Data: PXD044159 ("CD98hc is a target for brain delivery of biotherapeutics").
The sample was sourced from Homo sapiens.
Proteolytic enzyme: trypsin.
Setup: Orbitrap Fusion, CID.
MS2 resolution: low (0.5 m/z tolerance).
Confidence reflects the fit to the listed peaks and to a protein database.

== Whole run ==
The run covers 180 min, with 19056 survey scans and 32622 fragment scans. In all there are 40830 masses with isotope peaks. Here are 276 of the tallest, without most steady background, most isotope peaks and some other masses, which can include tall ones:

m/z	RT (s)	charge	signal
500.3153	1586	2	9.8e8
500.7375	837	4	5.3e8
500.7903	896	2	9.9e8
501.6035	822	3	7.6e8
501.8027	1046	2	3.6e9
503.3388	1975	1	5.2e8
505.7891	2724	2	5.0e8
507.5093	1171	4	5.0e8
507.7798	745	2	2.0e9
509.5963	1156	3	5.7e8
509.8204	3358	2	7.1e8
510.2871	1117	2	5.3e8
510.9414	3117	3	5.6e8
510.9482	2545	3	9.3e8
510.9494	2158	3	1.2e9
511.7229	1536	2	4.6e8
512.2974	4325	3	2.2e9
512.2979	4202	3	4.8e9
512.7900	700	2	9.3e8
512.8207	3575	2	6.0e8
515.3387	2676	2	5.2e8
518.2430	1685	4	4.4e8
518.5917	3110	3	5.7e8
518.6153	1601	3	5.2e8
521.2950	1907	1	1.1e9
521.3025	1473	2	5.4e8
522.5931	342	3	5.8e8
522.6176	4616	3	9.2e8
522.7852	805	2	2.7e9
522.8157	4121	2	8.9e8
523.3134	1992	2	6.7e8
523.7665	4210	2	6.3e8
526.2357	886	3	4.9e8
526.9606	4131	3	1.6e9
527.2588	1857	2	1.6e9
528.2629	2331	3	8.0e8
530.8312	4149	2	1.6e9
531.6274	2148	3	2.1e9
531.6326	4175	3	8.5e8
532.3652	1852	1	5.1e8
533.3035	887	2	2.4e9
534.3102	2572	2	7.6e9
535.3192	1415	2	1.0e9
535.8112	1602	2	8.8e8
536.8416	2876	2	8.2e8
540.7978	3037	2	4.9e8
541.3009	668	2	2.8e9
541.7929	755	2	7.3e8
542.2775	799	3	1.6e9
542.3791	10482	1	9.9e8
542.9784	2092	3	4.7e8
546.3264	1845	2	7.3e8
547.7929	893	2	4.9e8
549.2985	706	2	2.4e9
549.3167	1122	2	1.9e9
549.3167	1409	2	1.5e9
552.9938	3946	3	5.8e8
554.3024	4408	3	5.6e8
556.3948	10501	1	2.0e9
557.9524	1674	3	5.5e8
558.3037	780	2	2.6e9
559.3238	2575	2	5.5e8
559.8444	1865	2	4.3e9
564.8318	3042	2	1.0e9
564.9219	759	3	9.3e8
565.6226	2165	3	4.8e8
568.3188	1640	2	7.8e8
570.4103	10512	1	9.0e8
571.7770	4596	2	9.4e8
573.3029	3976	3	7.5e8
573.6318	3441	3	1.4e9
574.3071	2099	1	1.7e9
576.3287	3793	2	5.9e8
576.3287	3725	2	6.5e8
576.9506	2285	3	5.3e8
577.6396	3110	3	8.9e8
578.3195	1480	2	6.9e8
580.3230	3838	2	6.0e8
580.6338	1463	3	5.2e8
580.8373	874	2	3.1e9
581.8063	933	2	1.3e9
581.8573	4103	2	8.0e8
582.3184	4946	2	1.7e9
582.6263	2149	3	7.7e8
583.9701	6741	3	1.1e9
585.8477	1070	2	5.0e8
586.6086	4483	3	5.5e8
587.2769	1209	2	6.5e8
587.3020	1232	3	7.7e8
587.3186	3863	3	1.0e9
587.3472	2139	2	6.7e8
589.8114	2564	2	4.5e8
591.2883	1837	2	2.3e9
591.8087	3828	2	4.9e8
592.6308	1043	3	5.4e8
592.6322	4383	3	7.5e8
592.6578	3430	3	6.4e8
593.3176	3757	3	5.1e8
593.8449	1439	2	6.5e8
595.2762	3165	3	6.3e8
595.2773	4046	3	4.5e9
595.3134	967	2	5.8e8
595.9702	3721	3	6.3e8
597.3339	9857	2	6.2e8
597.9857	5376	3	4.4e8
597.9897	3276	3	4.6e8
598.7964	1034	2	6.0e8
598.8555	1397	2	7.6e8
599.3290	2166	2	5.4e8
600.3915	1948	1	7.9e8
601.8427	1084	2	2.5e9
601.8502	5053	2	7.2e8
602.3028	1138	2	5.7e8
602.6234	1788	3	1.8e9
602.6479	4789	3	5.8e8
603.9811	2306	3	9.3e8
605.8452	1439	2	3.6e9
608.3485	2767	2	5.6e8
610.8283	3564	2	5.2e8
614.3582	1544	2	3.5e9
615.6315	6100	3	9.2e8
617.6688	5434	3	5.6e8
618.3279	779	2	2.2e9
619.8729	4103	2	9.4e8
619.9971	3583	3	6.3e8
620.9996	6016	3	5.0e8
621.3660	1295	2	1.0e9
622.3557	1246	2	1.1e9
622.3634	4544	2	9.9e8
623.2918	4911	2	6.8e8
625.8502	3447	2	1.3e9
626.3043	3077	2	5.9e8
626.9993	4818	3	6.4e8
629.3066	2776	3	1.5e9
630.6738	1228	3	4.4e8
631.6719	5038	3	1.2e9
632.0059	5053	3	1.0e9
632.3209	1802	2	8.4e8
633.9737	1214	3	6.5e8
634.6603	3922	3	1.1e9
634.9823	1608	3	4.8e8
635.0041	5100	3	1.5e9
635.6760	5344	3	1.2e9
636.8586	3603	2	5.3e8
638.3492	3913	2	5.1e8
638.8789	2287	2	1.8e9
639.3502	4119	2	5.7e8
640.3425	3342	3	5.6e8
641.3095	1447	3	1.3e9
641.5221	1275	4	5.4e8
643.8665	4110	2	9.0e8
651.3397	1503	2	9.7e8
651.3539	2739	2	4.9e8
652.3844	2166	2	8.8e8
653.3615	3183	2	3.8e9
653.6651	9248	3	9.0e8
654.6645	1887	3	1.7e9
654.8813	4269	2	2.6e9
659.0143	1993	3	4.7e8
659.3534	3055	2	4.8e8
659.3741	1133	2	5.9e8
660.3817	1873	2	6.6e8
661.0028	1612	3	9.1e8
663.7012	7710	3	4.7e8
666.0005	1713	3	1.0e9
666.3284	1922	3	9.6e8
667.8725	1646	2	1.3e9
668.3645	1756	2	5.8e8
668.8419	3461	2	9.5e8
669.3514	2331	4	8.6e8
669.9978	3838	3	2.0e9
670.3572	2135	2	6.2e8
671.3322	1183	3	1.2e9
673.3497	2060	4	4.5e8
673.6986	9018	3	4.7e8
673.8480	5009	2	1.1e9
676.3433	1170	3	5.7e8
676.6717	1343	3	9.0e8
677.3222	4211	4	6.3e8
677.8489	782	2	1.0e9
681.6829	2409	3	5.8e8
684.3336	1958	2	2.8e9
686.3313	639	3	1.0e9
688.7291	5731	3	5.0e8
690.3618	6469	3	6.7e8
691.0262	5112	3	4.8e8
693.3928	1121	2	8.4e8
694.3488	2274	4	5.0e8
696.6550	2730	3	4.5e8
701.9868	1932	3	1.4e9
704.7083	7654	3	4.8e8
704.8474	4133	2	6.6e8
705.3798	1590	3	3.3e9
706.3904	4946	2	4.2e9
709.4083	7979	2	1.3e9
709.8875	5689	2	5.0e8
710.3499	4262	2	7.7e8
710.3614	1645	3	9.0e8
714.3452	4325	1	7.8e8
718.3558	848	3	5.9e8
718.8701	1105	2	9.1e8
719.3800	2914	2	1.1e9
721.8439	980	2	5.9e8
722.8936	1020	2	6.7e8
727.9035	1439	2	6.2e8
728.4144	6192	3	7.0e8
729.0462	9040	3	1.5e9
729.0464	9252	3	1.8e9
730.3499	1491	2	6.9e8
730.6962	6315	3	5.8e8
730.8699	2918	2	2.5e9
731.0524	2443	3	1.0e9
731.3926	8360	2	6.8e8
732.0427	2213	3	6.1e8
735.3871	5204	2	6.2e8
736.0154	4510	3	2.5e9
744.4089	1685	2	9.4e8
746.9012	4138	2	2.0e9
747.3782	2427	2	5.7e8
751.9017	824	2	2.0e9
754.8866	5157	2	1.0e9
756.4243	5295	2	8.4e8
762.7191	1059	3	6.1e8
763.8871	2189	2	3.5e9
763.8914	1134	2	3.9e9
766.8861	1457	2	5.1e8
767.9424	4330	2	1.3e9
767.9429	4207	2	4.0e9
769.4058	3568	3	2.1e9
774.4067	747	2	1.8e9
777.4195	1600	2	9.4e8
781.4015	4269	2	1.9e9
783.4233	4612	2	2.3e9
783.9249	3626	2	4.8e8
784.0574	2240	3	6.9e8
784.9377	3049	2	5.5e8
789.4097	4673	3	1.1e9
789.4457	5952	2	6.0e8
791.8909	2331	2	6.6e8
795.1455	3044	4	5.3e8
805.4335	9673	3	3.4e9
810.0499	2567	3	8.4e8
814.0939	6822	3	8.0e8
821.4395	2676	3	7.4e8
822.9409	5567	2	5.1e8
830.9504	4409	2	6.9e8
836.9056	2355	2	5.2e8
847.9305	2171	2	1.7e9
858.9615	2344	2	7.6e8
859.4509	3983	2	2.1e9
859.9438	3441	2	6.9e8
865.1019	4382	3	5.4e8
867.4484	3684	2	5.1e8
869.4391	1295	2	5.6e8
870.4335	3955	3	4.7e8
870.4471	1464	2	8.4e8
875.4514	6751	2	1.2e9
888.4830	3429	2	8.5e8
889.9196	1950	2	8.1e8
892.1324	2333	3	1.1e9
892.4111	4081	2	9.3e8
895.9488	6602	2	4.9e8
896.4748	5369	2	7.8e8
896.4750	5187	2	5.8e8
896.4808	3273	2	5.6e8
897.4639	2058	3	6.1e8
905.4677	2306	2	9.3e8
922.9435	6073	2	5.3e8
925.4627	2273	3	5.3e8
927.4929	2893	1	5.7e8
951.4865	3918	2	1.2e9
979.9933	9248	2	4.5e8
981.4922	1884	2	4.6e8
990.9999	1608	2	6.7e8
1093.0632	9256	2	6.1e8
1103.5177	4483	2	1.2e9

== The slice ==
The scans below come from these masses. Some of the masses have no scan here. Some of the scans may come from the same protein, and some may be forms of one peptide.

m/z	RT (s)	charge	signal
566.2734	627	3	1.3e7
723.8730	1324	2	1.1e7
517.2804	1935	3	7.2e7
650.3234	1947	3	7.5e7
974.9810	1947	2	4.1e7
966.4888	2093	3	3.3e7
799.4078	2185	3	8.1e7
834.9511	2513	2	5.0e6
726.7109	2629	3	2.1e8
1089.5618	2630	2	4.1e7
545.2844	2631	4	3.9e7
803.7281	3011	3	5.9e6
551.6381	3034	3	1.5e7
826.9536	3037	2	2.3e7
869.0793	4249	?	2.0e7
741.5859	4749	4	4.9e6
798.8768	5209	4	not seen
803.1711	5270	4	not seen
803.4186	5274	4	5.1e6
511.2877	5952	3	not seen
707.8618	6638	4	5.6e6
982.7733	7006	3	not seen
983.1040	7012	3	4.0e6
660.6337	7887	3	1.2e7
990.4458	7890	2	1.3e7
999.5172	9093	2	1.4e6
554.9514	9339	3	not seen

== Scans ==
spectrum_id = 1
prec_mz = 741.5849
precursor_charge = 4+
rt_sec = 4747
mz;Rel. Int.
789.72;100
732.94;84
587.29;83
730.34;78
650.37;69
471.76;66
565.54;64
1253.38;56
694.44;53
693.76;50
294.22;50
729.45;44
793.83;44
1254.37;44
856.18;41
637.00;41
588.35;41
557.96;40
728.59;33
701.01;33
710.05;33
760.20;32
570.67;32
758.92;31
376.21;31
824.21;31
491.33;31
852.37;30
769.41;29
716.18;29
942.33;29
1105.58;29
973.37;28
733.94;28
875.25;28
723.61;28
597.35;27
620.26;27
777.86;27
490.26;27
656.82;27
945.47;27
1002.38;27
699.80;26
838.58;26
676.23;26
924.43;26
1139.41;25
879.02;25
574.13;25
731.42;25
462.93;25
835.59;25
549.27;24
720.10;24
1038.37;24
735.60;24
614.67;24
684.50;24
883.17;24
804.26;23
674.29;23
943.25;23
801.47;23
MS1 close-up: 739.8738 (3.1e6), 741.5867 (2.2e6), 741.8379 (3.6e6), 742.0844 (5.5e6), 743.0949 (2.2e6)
Peak labels: 789.72 is b13++ | 732.94 is b12++ | 587.29 is y3 | 650.37 is y11++ | 471.76 is y7++ | 1253.38 is b10 | 693.76 is y12++ | 294.22 is y3++ | 1254.37 is b10 isotope | 856.18 is y15++ | 588.35 is y3 isotope | 557.96 is y9++ | 760.20 is b6 | 376.21 is y1 | 852.37 is b15-H2O++ | 942.33 is y7 | 875.25 is b7 | 490.26 is y2 | 1002.38 is b18-H2O++ | 924.43 is y7-H2O | 1139.41 is b9 | 574.13 is b5 | 1038.37 is b8
Proposed peptide: NDQDTWDYTNPNLSGQGDPGSNPNK(tmt), 99%

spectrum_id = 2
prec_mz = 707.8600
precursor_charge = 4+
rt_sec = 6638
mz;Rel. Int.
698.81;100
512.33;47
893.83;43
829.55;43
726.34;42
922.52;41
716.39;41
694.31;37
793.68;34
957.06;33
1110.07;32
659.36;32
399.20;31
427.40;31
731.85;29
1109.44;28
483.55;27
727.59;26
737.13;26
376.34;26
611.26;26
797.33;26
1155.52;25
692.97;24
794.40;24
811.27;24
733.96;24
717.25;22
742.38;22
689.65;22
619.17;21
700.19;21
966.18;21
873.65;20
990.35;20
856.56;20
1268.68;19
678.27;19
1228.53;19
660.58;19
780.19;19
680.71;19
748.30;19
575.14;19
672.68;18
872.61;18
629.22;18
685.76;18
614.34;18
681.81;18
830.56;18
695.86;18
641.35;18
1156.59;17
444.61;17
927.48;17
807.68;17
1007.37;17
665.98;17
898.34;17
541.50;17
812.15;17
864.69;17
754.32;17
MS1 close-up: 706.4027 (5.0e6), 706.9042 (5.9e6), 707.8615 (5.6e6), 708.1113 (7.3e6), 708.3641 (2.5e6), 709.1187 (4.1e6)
Peak labels: 512.33 is y4 | 893.83 is b14++ | 829.55 is b13++ | 726.34 is y6 | 922.52 is b15++ | 694.31 is y20+++ | 793.68 is b12++ | 957.06 is b16-H2O++ | 399.20 is y3 | 1109.44 is b19++ | 611.26 is y5 | 797.33 is y7 | 811.27 is y15++ | 619.17 is b3 | 966.18 is b16++ | 678.27 is y13++ | 748.30 is b4 | 575.14 is y16+++ | 898.34 is y8 | 541.50 is y15+++
Proposed peptide: (tmt)-YLLEGTAETHELAEGSTADVLHSR, 99%

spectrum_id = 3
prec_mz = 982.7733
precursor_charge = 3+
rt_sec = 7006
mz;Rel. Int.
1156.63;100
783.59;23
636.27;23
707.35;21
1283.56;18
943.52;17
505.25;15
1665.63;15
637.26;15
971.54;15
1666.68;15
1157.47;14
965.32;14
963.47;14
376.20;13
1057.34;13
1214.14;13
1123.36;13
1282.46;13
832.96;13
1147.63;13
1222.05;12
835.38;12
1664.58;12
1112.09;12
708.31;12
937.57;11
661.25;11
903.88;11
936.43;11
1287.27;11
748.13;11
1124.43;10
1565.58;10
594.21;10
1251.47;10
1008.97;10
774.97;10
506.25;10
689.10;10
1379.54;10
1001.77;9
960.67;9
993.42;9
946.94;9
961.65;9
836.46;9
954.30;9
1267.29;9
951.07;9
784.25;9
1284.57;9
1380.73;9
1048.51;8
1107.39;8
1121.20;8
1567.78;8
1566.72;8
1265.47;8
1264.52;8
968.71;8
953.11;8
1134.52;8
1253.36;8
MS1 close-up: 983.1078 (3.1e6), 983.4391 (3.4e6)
Peak labels: 636.27 is y3 | 707.35 is y4 | 505.25 is y2 | 1665.63 is b13 isotope | 376.20 is y1 | 1123.36 is b8 | 1282.46 is y9 | 832.96 is b13++ | 835.38 is y5 | 1664.58 is b13 | 708.31 is y4 isotope | 661.25 is b4 | 936.43 is y6 | 748.13 is b5 or b11++ | 1124.43 is b8 isotope | 1565.58 is b12 | 1251.47 is b9 | 1379.54 is b10 | 784.25 is y12++ | 1380.73 is b10 isotope | 1566.72 is b12 isotope | 1265.47 is y9-NH3 | 1264.52 is y9-H2O | 1134.52 is y18-H2O++
Proposed peptide: (tmt)-NADMSEDMQQDAVDC(cam)ATQAMEK(tmt), 99%

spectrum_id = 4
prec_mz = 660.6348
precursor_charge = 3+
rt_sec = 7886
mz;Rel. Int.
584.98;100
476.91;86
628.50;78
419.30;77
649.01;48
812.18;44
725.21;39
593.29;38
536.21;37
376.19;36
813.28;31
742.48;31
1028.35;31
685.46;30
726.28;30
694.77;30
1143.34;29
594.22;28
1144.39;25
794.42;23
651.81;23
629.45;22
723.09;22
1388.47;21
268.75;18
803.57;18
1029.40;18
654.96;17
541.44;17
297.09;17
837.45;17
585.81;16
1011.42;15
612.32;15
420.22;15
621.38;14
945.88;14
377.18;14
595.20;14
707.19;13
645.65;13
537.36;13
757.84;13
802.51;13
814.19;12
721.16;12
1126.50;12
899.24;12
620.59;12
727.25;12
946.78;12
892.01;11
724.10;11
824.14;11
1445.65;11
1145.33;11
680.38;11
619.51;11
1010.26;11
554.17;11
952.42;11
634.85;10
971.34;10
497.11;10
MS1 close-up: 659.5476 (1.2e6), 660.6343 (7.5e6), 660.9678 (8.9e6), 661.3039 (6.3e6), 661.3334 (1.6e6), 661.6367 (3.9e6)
Peak labels: 584.98 is y8++ | 476.91 is y6++ | 628.50 is y9++ | 419.30 is y5++ | 812.18 is b7 | 725.21 is b6 | 593.29 is y3 | 536.21 is y2 | 376.19 is y1 | 742.48 is y11++ | 1028.35 is b9 | 1143.34 is b10 | 1144.39 is b10 isotope | 268.75 is y2++ | 1029.40 is b9 isotope | 541.44 is y7++ | 297.09 is y3++ | 837.45 is y5 | 707.19 is b6-H2O | 537.36 is y2 isotope | 899.24 is b8 | 620.59 is b11++ | 824.14 is y12++ | 952.42 is y6 | 497.11 is b4
Proposed peptide: EGFYDLSSEDPFGC(cam)K(tmt), 99%

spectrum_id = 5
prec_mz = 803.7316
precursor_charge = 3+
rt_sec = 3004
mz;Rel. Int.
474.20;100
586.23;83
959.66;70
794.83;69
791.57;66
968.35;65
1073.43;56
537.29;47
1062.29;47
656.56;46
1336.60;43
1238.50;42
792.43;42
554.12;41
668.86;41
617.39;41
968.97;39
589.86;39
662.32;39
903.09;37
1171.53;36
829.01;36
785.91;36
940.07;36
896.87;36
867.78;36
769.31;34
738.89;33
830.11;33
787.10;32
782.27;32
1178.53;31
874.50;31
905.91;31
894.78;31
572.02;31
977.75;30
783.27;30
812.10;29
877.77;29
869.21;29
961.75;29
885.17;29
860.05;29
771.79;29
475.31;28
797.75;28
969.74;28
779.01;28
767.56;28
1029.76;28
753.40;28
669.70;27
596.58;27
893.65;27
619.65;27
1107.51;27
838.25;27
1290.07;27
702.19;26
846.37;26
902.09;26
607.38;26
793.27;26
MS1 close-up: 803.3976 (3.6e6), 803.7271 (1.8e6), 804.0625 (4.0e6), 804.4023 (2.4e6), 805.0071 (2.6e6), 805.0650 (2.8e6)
Peak labels: 474.20 is y4 | 968.35 is b20++ | 1073.43 is y10 | 1062.29 is y23++ | 1336.60 is b14 | 668.86 is b14++ | 589.86 is b12++ | 662.32 is y6 | 903.09 is b19++ | 829.01 is y17++ | 1178.53 is b12 | 874.50 is b18++ | 475.31 is y4 isotope | 797.75 is p-H2O+++ | 753.40 is b7 | 1107.51 is b11 | 607.38 is y12-H2O++
Proposed peptide: (tmt)-GAAGPP(ox)GP(ox)P(ox)GAAGTP(ox)GLQGMP(ox)GER, 20%; else (tmt)-GAAGP(ox)P(ox)GPP(ox)GAAGTP(ox)GLQGMP(ox)GER, 15%

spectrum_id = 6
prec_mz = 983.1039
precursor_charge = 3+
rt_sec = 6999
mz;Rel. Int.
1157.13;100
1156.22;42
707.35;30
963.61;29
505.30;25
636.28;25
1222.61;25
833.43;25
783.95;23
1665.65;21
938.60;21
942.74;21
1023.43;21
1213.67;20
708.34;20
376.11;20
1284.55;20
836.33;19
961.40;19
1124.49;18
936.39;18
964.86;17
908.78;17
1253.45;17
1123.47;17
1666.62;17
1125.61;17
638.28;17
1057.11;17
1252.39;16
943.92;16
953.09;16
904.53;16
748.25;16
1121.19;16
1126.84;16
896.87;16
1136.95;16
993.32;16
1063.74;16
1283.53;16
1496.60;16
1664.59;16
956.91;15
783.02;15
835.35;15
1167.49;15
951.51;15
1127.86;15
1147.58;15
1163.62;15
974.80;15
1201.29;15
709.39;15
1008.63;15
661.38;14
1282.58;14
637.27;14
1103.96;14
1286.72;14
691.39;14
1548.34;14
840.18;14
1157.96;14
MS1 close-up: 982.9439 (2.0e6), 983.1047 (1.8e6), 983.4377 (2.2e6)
Peak labels: 1156.22 is b19++ | 707.35 is y4 | 505.30 is y2 | 636.28 is y3 | 833.43 is b13++ | 783.95 is b12++ | 1665.65 is b13 | 376.11 is y1 | 1124.49 is b8 | 936.39 is y6 | 1666.62 is b13 isotope | 1057.11 is b17++ | 1252.39 is b9 | 748.25 is b11++ | 1121.19 is b18++ | 993.32 is b7 | 835.35 is y5 | 1167.49 is y8 | 1147.58 is b19-H2O++ | 1282.58 is y9 | 1286.72 is b21++ | 691.39 is y10++
Proposed peptide: (tmt)-N(deam)ADMSEDMQQDAVDC(cam)ATQAMEK(tmt), 45%; else (tmt)-NADMSEDMQQDAVDC(cam)ATQAMEK(tmt) picked at isotope +1, 30%; else (tmt)-NADMSEDMQ(deam)QDAVDC(cam)ATQAMEK(tmt), 10%

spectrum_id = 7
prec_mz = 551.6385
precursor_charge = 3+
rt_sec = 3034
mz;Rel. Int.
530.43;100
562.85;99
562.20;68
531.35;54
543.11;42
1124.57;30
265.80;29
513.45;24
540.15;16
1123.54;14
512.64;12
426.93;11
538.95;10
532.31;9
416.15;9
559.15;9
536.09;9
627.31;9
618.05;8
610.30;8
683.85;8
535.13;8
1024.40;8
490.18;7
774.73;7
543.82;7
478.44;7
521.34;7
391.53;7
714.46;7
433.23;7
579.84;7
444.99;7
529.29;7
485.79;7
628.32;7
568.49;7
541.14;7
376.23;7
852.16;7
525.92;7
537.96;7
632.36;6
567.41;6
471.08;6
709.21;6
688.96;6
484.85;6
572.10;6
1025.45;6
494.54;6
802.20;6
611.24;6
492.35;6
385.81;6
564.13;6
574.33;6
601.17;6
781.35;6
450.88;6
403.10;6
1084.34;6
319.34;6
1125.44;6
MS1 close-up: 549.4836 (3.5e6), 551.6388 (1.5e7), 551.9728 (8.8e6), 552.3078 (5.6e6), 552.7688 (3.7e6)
Peak labels: 530.43 is y3 | 562.20 is b11++ | 265.80 is y3++ | 1123.54 is b11 | 512.64 is b10++ | 426.93 is b8++ | 416.15 is b2 | 627.31 is b5 | 683.85 is y13++ | 1024.40 is b10 | 433.23 is y2 | 376.23 is y1 | 1025.45 is b10 isotope | 781.35 is b7
Proposed peptide: (tmt)-GEPGGPGADGVPGK(tmt), 99%

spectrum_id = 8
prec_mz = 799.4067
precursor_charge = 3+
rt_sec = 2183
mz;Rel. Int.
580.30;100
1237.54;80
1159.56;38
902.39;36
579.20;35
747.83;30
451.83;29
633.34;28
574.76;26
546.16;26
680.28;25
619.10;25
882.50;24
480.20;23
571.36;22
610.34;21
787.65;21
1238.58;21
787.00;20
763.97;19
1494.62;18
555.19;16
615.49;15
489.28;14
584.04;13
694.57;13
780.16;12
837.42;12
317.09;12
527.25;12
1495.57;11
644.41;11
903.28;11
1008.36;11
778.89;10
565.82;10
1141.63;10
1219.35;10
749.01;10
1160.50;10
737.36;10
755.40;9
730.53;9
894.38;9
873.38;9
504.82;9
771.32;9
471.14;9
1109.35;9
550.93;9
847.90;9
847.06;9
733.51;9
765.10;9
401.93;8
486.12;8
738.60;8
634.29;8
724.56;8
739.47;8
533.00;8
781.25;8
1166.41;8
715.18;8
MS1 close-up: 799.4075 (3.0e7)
Peak labels: 580.30 is y10++ | 1237.54 is b12 | 1159.56 is y10 | 902.39 is y7 | 747.83 is b15++ | 451.83 is y7++ | 633.34 is y4 | 574.76 is b11-H2O++ | 546.16 is y3 | 882.50 is b18++ | 610.34 is b12-H2O++ | 1238.58 is b12 isotope | 1494.62 is b15 | 489.28 is y2 | 584.04 is b11++ | 837.42 is b7 | 317.09 is y4++ or a1 | 1495.57 is b15 isotope | 644.41 is y12++ | 903.28 is y7 isotope | 1008.36 is b9 | 1160.50 is y10 isotope | 894.38 is b8 | 873.38 is b18-H2O++ | 771.32 is y15-H2O++ or y6-H2O | 1109.35 is b10 | 634.29 is y4 isotope
Proposed peptide: (tmt)-DGPP(ox)GPAGNTGAP(ox)GSP(ox)GVSGP(ox)K(tmt), 65%

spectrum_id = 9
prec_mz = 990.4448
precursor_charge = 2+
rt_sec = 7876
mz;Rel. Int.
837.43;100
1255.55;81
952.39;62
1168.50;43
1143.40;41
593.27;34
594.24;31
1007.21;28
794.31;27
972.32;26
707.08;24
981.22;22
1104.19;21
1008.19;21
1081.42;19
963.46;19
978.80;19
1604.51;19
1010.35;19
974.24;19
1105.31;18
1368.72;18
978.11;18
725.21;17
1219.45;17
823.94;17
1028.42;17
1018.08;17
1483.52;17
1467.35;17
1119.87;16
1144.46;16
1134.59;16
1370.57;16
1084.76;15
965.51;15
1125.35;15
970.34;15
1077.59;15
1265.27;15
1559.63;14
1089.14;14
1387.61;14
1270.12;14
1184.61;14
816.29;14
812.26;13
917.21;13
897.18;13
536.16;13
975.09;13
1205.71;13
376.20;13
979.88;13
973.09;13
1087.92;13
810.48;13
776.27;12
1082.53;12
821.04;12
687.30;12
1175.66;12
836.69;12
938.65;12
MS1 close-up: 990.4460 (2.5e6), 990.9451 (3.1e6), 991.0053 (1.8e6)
Same neutral mass as scan 4, at another charge and at about the same time. The peaks in common include scan 4's b9, b10, y1, y2, y3, y5, y6 and y12++.
Peak labels: 837.43 is y5 | 1255.55 is y9 | 952.39 is y6 | 1168.50 is y8 | 1143.40 is b10 | 593.27 is y3 | 794.31 is b7-H2O | 1081.42 is y7 | 1604.51 is b14 | 1010.35 is b9-H2O | 1368.72 is y10 | 725.21 is b6 | 823.94 is y12++ | 1028.42 is b9 | 1483.52 is y11 | 1144.46 is b10 isotope | 1125.35 is b10-H2O | 1387.61 is b12 | 812.26 is b7 | 536.16 is y2 | 376.20 is y1 | 1082.53 is y7 isotope
Proposed peptide: EGFYDLSSEDPFGC(cam)K(tmt), 99%

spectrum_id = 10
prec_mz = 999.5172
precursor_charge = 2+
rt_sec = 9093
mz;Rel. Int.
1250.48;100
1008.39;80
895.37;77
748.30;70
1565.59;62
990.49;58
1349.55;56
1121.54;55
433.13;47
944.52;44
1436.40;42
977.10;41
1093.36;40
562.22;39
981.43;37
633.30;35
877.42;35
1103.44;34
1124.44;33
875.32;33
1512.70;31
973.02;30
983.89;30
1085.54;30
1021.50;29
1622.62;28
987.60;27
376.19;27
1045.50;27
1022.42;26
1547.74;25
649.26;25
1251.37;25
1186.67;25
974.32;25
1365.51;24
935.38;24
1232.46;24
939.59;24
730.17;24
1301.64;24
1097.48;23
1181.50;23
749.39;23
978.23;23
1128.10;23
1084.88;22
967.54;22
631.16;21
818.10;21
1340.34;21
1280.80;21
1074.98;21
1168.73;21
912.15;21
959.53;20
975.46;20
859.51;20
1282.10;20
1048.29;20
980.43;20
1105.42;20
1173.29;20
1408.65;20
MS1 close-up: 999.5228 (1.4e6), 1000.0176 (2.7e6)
Peak labels: 1250.48 is y9 or b11 | 1008.39 is y7 | 895.37 is y6 | 748.30 is y5 or b7 | 1565.59 is b14 | 1349.55 is y10 | 1121.54 is y8 | 433.13 is y2 | 562.22 is y3 | 633.30 is y4 | 877.42 is b8 | 1103.44 is b10 | 1512.70 is y11 | 1085.54 is b10-H2O | 1622.62 is b15 | 376.19 is y1 | 649.26 is b6 | 1365.51 is b12 | 1232.46 is b11-H2O | 730.17 is b7-H2O | 631.16 is b6-H2O
Proposed peptide: VGEVTYVELLM(ox)DAEGK(tmt), 99%

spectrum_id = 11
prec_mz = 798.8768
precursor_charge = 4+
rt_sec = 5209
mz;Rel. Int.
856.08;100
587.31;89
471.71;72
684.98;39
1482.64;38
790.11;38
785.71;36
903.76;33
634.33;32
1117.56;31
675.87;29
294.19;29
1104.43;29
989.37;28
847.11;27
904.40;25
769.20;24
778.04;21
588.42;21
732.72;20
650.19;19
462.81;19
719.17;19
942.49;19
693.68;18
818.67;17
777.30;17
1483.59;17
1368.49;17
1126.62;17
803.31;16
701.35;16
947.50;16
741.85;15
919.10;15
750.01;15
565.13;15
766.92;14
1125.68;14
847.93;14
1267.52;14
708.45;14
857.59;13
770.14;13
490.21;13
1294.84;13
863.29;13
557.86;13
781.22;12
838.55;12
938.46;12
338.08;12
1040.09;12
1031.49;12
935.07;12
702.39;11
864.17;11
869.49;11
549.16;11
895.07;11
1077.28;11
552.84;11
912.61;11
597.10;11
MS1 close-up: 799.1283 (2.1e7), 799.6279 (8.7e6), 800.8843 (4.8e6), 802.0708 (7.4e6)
Against scan 1, this peptide measures about 229.17 Da heavier. Shared peaks include scan 1's y2, y7, y7++, y9++, y12++ and y15++. Moved by the same mass: that scan's b5 to 803.31, b6 to 989.37, b7 to 1104.43, b8 to 1267.52, b9 to 1368.49.
Peak labels: 856.08 is y15++ | 587.31 is y3 or b3 | 471.71 is y7++ | 684.98 is y12-H2O++ or b9++ | 1482.64 is b10 | 903.76 is b13++ | 634.33 is b8++ | 294.19 is y3++ or b3++ | 1104.43 is b7 | 989.37 is b6 | 942.49 is y7 | 693.68 is y12++ | 1483.59 is b10 isotope | 1368.49 is b9 | 803.31 is b5 | 701.35 is y4 | 947.50 is b14++ | 1267.52 is b8 | 490.21 is y2 | 557.86 is y9++ | 838.55 is b12-H2O++ | 938.46 is b14-H2O++ | 1040.09 is b16++ | 895.07 is b13-H2O++
Proposed peptide: (tmt)-NDQDTWDYTNPNLSGQGDPGSNPNK(tmt), 99%

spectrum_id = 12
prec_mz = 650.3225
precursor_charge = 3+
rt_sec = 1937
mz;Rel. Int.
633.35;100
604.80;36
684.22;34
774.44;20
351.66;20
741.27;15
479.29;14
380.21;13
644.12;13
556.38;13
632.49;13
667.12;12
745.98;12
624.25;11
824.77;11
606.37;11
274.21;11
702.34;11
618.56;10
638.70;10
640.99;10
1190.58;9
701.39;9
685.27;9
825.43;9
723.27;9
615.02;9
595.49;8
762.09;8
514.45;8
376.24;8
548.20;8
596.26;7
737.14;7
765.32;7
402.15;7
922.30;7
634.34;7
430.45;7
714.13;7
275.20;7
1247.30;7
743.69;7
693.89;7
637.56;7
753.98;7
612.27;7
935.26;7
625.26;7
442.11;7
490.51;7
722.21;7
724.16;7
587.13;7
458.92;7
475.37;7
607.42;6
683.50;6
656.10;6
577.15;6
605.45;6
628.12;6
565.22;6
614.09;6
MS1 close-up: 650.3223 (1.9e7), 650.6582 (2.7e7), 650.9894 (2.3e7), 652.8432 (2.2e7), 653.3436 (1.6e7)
Peak labels: 633.35 is y12++ | 604.80 is y11++ | 684.22 is b7 | 774.44 is y15++ | 351.66 is y5++ | 741.27 is b8 | 479.29 is y8++ | 380.21 is y6++ | 556.38 is y10++ | 745.98 is y14++ | 624.25 is b14++ or y12-H2O++ | 824.77 is y16++ | 702.34 is y5 | 1190.58 is b13 or y11-H2O | 701.39 is b16++ | 685.27 is b7 isotope | 723.27 is b8-H2O | 376.24 is y1 | 548.20 is y3 | 765.32 is y15-H2O++ | 402.15 is b4 | 935.26 is b10 | 442.11 is b5-NH3
Proposed peptide: NGETGPQGPPGPTGPGGDK(tmt), 99%

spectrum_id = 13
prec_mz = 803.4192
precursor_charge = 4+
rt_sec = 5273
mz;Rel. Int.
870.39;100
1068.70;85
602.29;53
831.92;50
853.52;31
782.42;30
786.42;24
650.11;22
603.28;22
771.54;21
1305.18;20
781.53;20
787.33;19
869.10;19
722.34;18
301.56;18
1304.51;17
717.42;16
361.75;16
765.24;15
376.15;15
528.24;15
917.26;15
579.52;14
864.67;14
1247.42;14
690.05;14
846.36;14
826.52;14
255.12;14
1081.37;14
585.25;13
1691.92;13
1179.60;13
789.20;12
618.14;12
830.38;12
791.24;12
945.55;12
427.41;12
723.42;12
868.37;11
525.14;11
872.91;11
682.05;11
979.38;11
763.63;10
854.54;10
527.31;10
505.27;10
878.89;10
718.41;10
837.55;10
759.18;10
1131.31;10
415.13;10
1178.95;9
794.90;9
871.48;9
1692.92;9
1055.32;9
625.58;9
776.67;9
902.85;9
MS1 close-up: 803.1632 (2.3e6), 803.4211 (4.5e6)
Peak labels: 870.39 is b19+++ | 602.29 is y3 | 831.92 is b18+++ | 853.52 is b5 | 650.11 is b13+++ | 603.28 is y3 isotope | 722.34 is b4 | 717.42 is y4 | 361.75 is b4++ | 765.24 is b16+++ | 376.15 is y1 | 917.26 is y6 or b12++ | 579.52 is b11+++ | 1247.42 is b18++ | 690.05 is b10++ | 846.36 is y5 | 1081.37 is y15++ | 585.25 is b3 | 1179.60 is y17++ | 830.38 is y18+++ | 945.55 is b21+++ | 427.41 is b5++ | 868.37 is b11++ | 525.14 is b7++ | 854.54 is b5 isotope | 505.27 is y2 | 718.41 is y4 isotope
Proposed peptide: (tmt)-ILEHMPVSNQK(tmt)PDTDEAEDPEK(tmt) picked at isotope +1, 75%; else (tmt)-ILEHMPVSNQ(deam)K(tmt)PDTDEAEDPEK(tmt), 5%

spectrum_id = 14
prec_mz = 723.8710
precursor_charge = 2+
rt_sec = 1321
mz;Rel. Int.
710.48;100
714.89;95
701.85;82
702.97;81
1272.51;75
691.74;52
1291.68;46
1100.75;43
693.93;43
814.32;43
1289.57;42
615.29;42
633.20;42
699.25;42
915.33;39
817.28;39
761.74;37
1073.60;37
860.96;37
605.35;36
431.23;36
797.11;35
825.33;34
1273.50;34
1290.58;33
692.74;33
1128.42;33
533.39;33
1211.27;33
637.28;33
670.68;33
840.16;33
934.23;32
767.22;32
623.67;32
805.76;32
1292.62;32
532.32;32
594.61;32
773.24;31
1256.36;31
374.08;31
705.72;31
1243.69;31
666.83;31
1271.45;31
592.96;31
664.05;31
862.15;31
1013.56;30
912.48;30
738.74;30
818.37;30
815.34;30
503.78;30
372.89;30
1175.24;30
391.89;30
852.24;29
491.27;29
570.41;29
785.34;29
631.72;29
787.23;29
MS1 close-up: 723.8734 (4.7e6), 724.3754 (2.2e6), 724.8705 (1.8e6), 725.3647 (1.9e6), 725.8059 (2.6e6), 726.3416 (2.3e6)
Peak labels: 714.89 is p-H2O++ | 1272.51 is b12 | 814.32 is y8 | 633.20 is b5 | 915.33 is y9 | 817.28 is b7 | 1073.60 is y11 | 431.23 is b3 | 1273.50 is b12 isotope | 532.32 is b4 | 374.08 is b2 | 1013.56 is b9
Proposed peptide: (tmt)-GSGTTPSPVSGDR, 99%

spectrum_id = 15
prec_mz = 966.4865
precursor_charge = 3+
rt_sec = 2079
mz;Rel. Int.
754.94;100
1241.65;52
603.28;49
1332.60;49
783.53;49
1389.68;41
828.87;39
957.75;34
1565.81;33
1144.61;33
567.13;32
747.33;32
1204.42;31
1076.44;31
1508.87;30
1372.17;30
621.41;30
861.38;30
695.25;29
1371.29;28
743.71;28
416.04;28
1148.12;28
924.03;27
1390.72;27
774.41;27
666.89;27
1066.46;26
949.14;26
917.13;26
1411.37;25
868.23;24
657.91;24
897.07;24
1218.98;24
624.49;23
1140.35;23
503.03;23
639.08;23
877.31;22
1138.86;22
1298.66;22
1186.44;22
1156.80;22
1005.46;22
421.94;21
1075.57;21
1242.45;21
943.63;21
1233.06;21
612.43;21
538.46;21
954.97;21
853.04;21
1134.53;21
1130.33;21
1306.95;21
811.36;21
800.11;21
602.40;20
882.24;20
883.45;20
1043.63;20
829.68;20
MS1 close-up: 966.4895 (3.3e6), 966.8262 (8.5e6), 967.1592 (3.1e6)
Peak labels: 754.94 is y14++ | 1241.65 is y11 | 603.28 is y4 | 1332.60 is b12 | 783.53 is y15++ | 1389.68 is b13 | 828.87 is b16++ | 1565.81 is y15 | 1144.61 is y10 | 567.13 is b10++ | 747.33 is y6 | 1204.42 is b24++ or b11 | 1076.44 is b9 | 1508.87 is y14 | 621.41 is y11++ | 861.38 is y7 | 695.25 is b13++ | 743.71 is b14++ | 416.04 is b2 | 1390.72 is b13 isotope | 666.89 is b12++ | 868.23 is b7 | 877.31 is b17++ | 1298.66 is y12 | 1186.44 is b11-H2O | 1156.80 is y23++ | 1005.46 is b8 | 1242.45 is y11 isotope | 811.36 is b6
Proposed peptide: (tmt)-GEP(ox)GPQGHAGAQGPP(ox)GPP(ox)GINGSP(ox)GGK(tmt), 70%

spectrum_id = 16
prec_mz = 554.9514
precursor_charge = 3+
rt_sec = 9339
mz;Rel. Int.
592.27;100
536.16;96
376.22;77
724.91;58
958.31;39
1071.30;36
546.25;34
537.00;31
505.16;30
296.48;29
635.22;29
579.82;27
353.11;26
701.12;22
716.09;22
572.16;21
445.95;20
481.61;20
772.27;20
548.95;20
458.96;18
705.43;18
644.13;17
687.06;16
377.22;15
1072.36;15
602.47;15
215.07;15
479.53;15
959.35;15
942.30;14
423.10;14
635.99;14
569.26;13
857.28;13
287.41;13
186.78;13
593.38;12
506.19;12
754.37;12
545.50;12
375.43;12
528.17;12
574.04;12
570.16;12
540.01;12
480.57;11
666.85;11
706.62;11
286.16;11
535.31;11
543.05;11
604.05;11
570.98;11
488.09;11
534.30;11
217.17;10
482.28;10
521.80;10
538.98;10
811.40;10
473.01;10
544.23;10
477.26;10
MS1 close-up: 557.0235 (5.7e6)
Peak labels: 376.22 is y1 | 505.16 is y2 | 579.82 is b7++ | 644.13 is y8++ or b8++ | 506.19 is y2 isotope
Proposed peptide: (tmt)-FLTC(cam)DEYEK(tmt), 90%

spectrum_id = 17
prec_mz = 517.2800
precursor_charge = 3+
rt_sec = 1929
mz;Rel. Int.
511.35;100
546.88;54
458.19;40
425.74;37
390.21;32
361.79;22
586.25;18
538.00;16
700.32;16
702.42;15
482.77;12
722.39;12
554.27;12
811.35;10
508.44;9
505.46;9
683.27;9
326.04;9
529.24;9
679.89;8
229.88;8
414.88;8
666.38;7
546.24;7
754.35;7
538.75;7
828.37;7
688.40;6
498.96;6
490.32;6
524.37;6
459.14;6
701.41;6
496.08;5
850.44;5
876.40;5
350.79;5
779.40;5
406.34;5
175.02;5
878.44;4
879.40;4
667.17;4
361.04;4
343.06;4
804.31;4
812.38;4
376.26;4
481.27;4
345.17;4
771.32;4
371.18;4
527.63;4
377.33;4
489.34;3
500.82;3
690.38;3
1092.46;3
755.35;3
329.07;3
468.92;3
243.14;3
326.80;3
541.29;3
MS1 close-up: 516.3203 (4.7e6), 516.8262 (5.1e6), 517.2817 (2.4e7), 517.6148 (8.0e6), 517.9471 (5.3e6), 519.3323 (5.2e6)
Peak labels: 546.88 is b11++ | 458.19 is y4 | 425.74 is b8++ | 390.21 is b7++ | 361.79 is b6++ | 586.25 is y6 | 538.00 is b11-H2O++ | 700.32 is y7 | 482.77 is b9++ | 722.39 is b6 | 554.27 is b4 | 811.35 is y9-NH3 | 683.27 is y7-NH3 | 326.04 is b5++ | 529.24 is y5 | 229.88 is y4++ | 414.88 is y9++ | 754.35 is y8-NH3 | 828.37 is y9 | 688.40 is b14++ | 498.96 is y11++ | 459.14 is y4 isotope | 701.41 is y7 isotope | 850.44 is b8 | 350.79 is y7++ | 779.40 is b7 | 175.02 is y1 | 812.38 is y9-NH3 isotope | 345.17 is y3 | 771.32 is y8 | 1092.46 is b11 | 755.35 is y8-NH3 isotope
Proposed peptide: (tmt)-GPP(ox)GPAGANGAP(ox)GLR, 65%

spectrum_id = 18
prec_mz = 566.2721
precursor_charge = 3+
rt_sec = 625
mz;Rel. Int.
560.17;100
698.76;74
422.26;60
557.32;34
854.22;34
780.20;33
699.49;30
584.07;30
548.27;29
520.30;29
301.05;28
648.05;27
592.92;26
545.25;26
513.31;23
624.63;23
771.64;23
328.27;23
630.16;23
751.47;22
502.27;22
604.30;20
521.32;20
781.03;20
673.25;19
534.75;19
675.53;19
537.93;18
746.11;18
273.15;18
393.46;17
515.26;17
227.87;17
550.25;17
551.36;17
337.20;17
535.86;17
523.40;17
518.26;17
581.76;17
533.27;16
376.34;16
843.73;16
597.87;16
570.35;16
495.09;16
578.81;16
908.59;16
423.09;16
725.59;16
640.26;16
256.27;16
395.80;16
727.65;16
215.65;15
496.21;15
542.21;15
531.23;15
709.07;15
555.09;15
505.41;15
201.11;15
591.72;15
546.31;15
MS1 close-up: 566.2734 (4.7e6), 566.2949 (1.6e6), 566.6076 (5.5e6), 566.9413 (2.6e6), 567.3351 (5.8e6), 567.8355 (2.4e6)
Peak labels: 560.17 is p-H2O+++ | 698.76 is y10++ | 422.26 is y5++ | 854.22 is b7 | 780.20 is y11++ | 301.05 is b2 | 592.92 is b10++ | 513.31 is y2 | 673.25 is y3 | 273.15 is a2 | 515.26 is y7++ | 376.34 is y1 | 531.23 is b4
Proposed peptide: HYTEHADGLC(cam)HK(tmt), 99%

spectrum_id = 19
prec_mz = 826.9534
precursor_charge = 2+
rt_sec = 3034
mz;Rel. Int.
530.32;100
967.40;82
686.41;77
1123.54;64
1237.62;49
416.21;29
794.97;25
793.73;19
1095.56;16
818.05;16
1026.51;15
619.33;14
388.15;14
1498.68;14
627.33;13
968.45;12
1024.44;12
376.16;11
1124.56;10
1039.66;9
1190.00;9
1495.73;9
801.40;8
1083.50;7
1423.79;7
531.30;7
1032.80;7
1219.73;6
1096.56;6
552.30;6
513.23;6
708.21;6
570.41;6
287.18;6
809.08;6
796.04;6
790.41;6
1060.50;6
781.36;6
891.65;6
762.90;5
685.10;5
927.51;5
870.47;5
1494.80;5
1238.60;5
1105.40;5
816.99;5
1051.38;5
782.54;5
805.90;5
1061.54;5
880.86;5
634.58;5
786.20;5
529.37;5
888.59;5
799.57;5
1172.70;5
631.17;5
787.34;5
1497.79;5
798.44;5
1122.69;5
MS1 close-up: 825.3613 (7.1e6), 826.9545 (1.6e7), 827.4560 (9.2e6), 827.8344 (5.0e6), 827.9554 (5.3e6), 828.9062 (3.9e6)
Same neutral mass as scan 7, at another charge and at about the same time. Shared peaks include that scan's b2, b5, b7, b10, b11, y1 and y3.
Peak labels: 530.32 is y3 | 967.40 is b9 | 686.41 is y5 | 1123.54 is b11 | 1237.62 is y12 | 416.21 is b2 | 1095.56 is a11 | 818.05 is p-H2O++ | 1026.51 is y9 | 619.33 is y12++ | 388.15 is a2 | 627.33 is b5 | 968.45 is b9 isotope | 1024.44 is b10 | 376.16 is y1 | 1124.56 is b11 isotope | 801.40 is y6 | 1083.50 is y10 | 531.30 is y3 isotope | 1219.73 is y12-H2O | 552.30 is b4-H2O | 570.41 is b4 | 287.18 is b1 | 781.36 is b7 | 1238.60 is y12 isotope | 1105.40 is b11-H2O | 1122.69 is y11-H2O
Proposed peptide: (tmt)-GEPGGPGADGVPGK(tmt), 99%

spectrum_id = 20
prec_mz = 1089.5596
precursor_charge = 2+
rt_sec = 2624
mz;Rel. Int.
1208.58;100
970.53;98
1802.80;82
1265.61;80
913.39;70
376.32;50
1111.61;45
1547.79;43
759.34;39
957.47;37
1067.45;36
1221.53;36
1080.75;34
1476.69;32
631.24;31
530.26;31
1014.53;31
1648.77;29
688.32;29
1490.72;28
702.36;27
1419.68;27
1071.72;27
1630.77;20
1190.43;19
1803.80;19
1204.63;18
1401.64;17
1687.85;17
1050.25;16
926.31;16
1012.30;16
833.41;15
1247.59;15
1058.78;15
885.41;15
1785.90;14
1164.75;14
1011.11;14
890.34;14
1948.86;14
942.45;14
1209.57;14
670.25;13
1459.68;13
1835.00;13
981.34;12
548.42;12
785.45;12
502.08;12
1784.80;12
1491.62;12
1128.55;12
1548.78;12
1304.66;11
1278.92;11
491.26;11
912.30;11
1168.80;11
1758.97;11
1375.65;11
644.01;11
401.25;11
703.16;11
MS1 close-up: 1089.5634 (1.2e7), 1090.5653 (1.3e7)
Compared with scan 12, this peptide measures about 229.16 Da heavier. Recurring here: that scan's y1, y3 and y5. Moved by the same mass: scan 12's b4 to 631.24, b7 to 913.39, b8 to 970.53.
Peak labels: 1208.58 is y11 | 970.53 is b8 | 1802.80 is b18 | 1265.61 is y12 | 913.39 is b7 | 376.32 is y1 | 1111.61 is y10 | 1547.79 is y15 | 759.34 is y6 | 957.47 is y8 | 1067.45 is b9 | 1221.53 is b11 | 1080.75 is p-H2O++ | 1476.69 is b14 | 631.24 is b4 | 530.26 is b3 | 1014.53 is y9 | 1648.77 is y16 | 688.32 is b5 | 1490.72 is y14 | 702.36 is y5 | 1419.68 is b13 | 1630.77 is b16 | 1803.80 is b18 isotope | 1204.63 is b11-NH3 | 1401.64 is b13-H2O | 1687.85 is b17 | 1247.59 is y12-H2O | 885.41 is a7 | 942.45 is a8 | 1209.57 is y11 isotope | 670.25 is b5-H2O | 1459.68 is b14-NH3 | 1835.00 is y18 | 548.42 is y3 | 785.45 is b6 | 1784.80 is b18-H2O | 1491.62 is y14 isotope | 1548.78 is y15 isotope | 491.26 is y2 | 1375.65 is y13-H2O | 401.25 is b2
Proposed peptide: (tmt)-NGETGPQGPPGPTGPGGDK(tmt), 99%

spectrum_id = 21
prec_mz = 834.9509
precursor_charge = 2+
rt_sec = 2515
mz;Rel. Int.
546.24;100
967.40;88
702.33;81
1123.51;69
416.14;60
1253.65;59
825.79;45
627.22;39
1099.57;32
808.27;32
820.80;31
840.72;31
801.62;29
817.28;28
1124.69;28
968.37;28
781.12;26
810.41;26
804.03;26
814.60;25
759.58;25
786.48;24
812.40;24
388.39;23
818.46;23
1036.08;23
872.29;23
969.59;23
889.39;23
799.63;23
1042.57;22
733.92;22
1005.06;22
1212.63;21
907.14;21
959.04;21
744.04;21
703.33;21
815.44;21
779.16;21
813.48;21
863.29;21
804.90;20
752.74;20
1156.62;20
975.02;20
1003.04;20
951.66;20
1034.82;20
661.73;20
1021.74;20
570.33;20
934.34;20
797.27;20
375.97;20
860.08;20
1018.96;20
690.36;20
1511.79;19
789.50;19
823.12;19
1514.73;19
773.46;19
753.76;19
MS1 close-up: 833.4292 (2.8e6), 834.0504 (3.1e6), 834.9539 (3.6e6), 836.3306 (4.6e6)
Compared with scan 7, the neutral mass is about 15.99 Da heavier. Shared peaks include that scan's b2, b5 and b11. Moved by the same mass: scan 7's y3 to 546.24.
Peak labels: 546.24 is y3 | 967.40 is b9 | 702.33 is y5 | 1123.51 is b11 | 416.14 is b2 | 1253.65 is y12 | 825.79 is p-H2O++ | 627.22 is b5 | 1099.57 is y10 | 817.28 is y6 | 1124.69 is b11 isotope | 968.37 is b9 isotope | 1042.57 is y9 | 703.33 is y5 isotope | 1156.62 is y11 | 570.33 is b4
Proposed peptide: (tmt)-GEPGGPGADGVP(ox)GK(tmt), 75%

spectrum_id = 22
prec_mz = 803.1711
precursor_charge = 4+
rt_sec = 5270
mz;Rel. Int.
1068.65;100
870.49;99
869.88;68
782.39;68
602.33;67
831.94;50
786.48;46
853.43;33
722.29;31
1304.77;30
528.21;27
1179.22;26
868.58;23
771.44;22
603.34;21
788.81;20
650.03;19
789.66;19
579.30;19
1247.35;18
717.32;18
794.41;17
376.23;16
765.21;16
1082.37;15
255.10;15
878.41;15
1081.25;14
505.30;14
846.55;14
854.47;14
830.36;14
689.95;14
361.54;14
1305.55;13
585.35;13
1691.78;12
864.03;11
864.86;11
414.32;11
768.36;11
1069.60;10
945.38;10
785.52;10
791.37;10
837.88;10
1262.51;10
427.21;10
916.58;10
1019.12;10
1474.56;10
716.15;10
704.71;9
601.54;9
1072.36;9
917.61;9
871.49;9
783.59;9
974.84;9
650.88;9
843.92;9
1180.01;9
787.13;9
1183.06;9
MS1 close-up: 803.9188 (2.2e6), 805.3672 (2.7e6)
Peak labels: 870.49 is b19+++ | 602.33 is y3 | 831.94 is b18+++ | 786.48 is y17+++ | 853.43 is b5 | 722.29 is b15+++ or b4 | 1304.77 is b19++ | 1179.22 is y17++ | 868.58 is b11++ | 603.34 is y3 isotope | 788.81 is b17+++ | 650.03 is b13+++ | 579.30 is b11+++ | 1247.35 is b18++ | 717.32 is y4 | 376.23 is y1 | 765.21 is b16+++ | 1081.25 is y15++ | 505.30 is y2 | 854.47 is b5 isotope | 830.36 is y18+++ | 689.95 is b10++ | 585.35 is b3 | 1262.51 is y9 | 427.21 is b5++ | 916.58 is y12++ | 1474.56 is y11 | 974.84 is b13++ | 1183.06 is b17++
Proposed peptide: (tmt)-ILEHMPVSNQK(tmt)PDTDEAEDPEK(tmt), 99%

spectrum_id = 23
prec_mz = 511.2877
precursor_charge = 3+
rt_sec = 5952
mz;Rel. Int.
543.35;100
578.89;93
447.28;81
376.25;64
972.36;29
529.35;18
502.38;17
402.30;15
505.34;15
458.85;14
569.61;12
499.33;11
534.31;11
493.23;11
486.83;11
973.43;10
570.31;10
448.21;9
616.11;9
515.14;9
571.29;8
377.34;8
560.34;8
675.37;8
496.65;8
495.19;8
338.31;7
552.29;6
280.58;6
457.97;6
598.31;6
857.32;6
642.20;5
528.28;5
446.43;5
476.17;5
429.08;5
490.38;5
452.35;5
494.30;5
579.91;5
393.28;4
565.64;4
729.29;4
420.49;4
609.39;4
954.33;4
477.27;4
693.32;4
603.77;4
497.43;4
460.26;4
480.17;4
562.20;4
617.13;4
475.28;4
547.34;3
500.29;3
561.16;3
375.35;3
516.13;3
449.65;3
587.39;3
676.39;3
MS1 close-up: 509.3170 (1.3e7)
Peak labels: 543.35 is b10++ | 578.89 is b11++ | 447.28 is y2 | 376.25 is y1 | 972.36 is b9 | 402.30 is y5++ or b4 | 505.34 is p-H2O+++ | 458.85 is y6++ | 534.31 is b10-H2O++ | 486.83 is b9++ | 973.43 is b9 isotope | 448.21 is y2 isotope | 616.11 is b6 | 515.14 is b5 | 377.34 is y1 isotope | 560.34 is y3 | 675.37 is y4 | 857.32 is b8 | 729.29 is b7 | 617.13 is b6 isotope | 561.16 is y3 isotope | 516.13 is b5 isotope | 676.39 is y4 isotope
Proposed peptide: EGSQLTLQDLAK(tmt), 99%

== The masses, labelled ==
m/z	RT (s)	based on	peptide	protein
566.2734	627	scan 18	HYTEHADGLC(cam)HK(tmt)	YES1
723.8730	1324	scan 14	(tmt)-GSGTTPSPVSGDR	GGT5
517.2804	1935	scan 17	(tmt)-GPP(ox)GPAGANGAP(ox)GLR (uncertain)	COL3A1, if the peptide is right
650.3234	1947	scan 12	NGETGPQGPPGPTGPGGDK(tmt)	COL3A1
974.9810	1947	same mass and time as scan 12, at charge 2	NGETGPQGPPGPTGPGGDK(tmt)	COL3A1
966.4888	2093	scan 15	(tmt)-GEP(ox)GPQGHAGAQGPP(ox)GPP(ox)GINGSP(ox)GGK(tmt) (uncertain)	COL3A1, if the peptide is right
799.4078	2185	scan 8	(tmt)-DGPP(ox)GPAGNTGAP(ox)GSP(ox)GVSGP(ox)K(tmt) (uncertain)	COL3A1, if the peptide is right
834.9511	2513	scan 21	(tmt)-GEPGGPGADGVP(ox)GK(tmt) (uncertain)	COL3A1, if the peptide is right
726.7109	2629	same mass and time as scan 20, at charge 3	(tmt)-NGETGPQGPPGPTGPGGDK(tmt)	COL3A1
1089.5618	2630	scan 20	(tmt)-NGETGPQGPPGPTGPGGDK(tmt)	COL3A1
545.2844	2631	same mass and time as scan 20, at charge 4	(tmt)-NGETGPQGPPGPTGPGGDK(tmt)	COL3A1
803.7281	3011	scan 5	(tmt)-GAAGPP(ox)GP(ox)P(ox)GAAGTP(ox)GLQGMP(ox)GER (only a guess)	COL3A1, if the peptide is right
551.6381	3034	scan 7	(tmt)-GEPGGPGADGVPGK(tmt)	COL3A1
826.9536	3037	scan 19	(tmt)-GEPGGPGADGVPGK(tmt)	COL3A1
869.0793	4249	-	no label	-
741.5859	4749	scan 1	NDQDTWDYTNPNLSGQGDPGSNPNK(tmt)	HNRNPL
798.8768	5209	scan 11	(tmt)-NDQDTWDYTNPNLSGQGDPGSNPNK(tmt)	HNRNPL
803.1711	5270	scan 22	(tmt)-ILEHMPVSNQK(tmt)PDTDEAEDPEK(tmt)	DDX23
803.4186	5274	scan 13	(tmt)-ILEHMPVSNQK(tmt)PDTDEAEDPEK(tmt) picked at isotope +1 (uncertain)	DDX23
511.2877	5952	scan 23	EGSQLTLQDLAK(tmt)	GGT5
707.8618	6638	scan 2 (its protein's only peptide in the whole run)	(tmt)-YLLEGTAETHELAEGSTADVLHSR	VPS13C (rests on one peptide)
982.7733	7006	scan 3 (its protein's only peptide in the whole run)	(tmt)-NADMSEDMQQDAVDC(cam)ATQAMEK(tmt)	DYNLL2 (rests on one peptide)
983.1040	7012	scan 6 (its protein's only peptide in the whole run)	(tmt)-N(deam)ADMSEDMQQDAVDC(cam)ATQAMEK(tmt) (only a guess)	DYNLL2, if the peptide is right (rests on one peptide)
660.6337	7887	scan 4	EGFYDLSSEDPFGC(cam)K(tmt)	LAMB1
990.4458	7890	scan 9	EGFYDLSSEDPFGC(cam)K(tmt)	LAMB1
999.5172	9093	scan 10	VGEVTYVELLM(ox)DAEGK(tmt)	HNRNPM
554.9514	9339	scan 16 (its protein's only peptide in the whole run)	(tmt)-FLTC(cam)DEYEK(tmt)	ITPR2 (rests on one peptide)

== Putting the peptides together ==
- Scans 7, 12, 19 and 20: 2 peptides of Collagen alpha-1(III) chain (COL3A1, P02461). These scans cover residues 611-629 and 744-757 of its 1466 residues. Scans 5, 8, 15, 17 and 21 may belong here too.
- Scans 14 and 23: 2 peptides of Glutathione hydrolase 5 proenzyme (GGT5, P36269). These scans cover residues 251-262 and 438-450 of its 586 residues.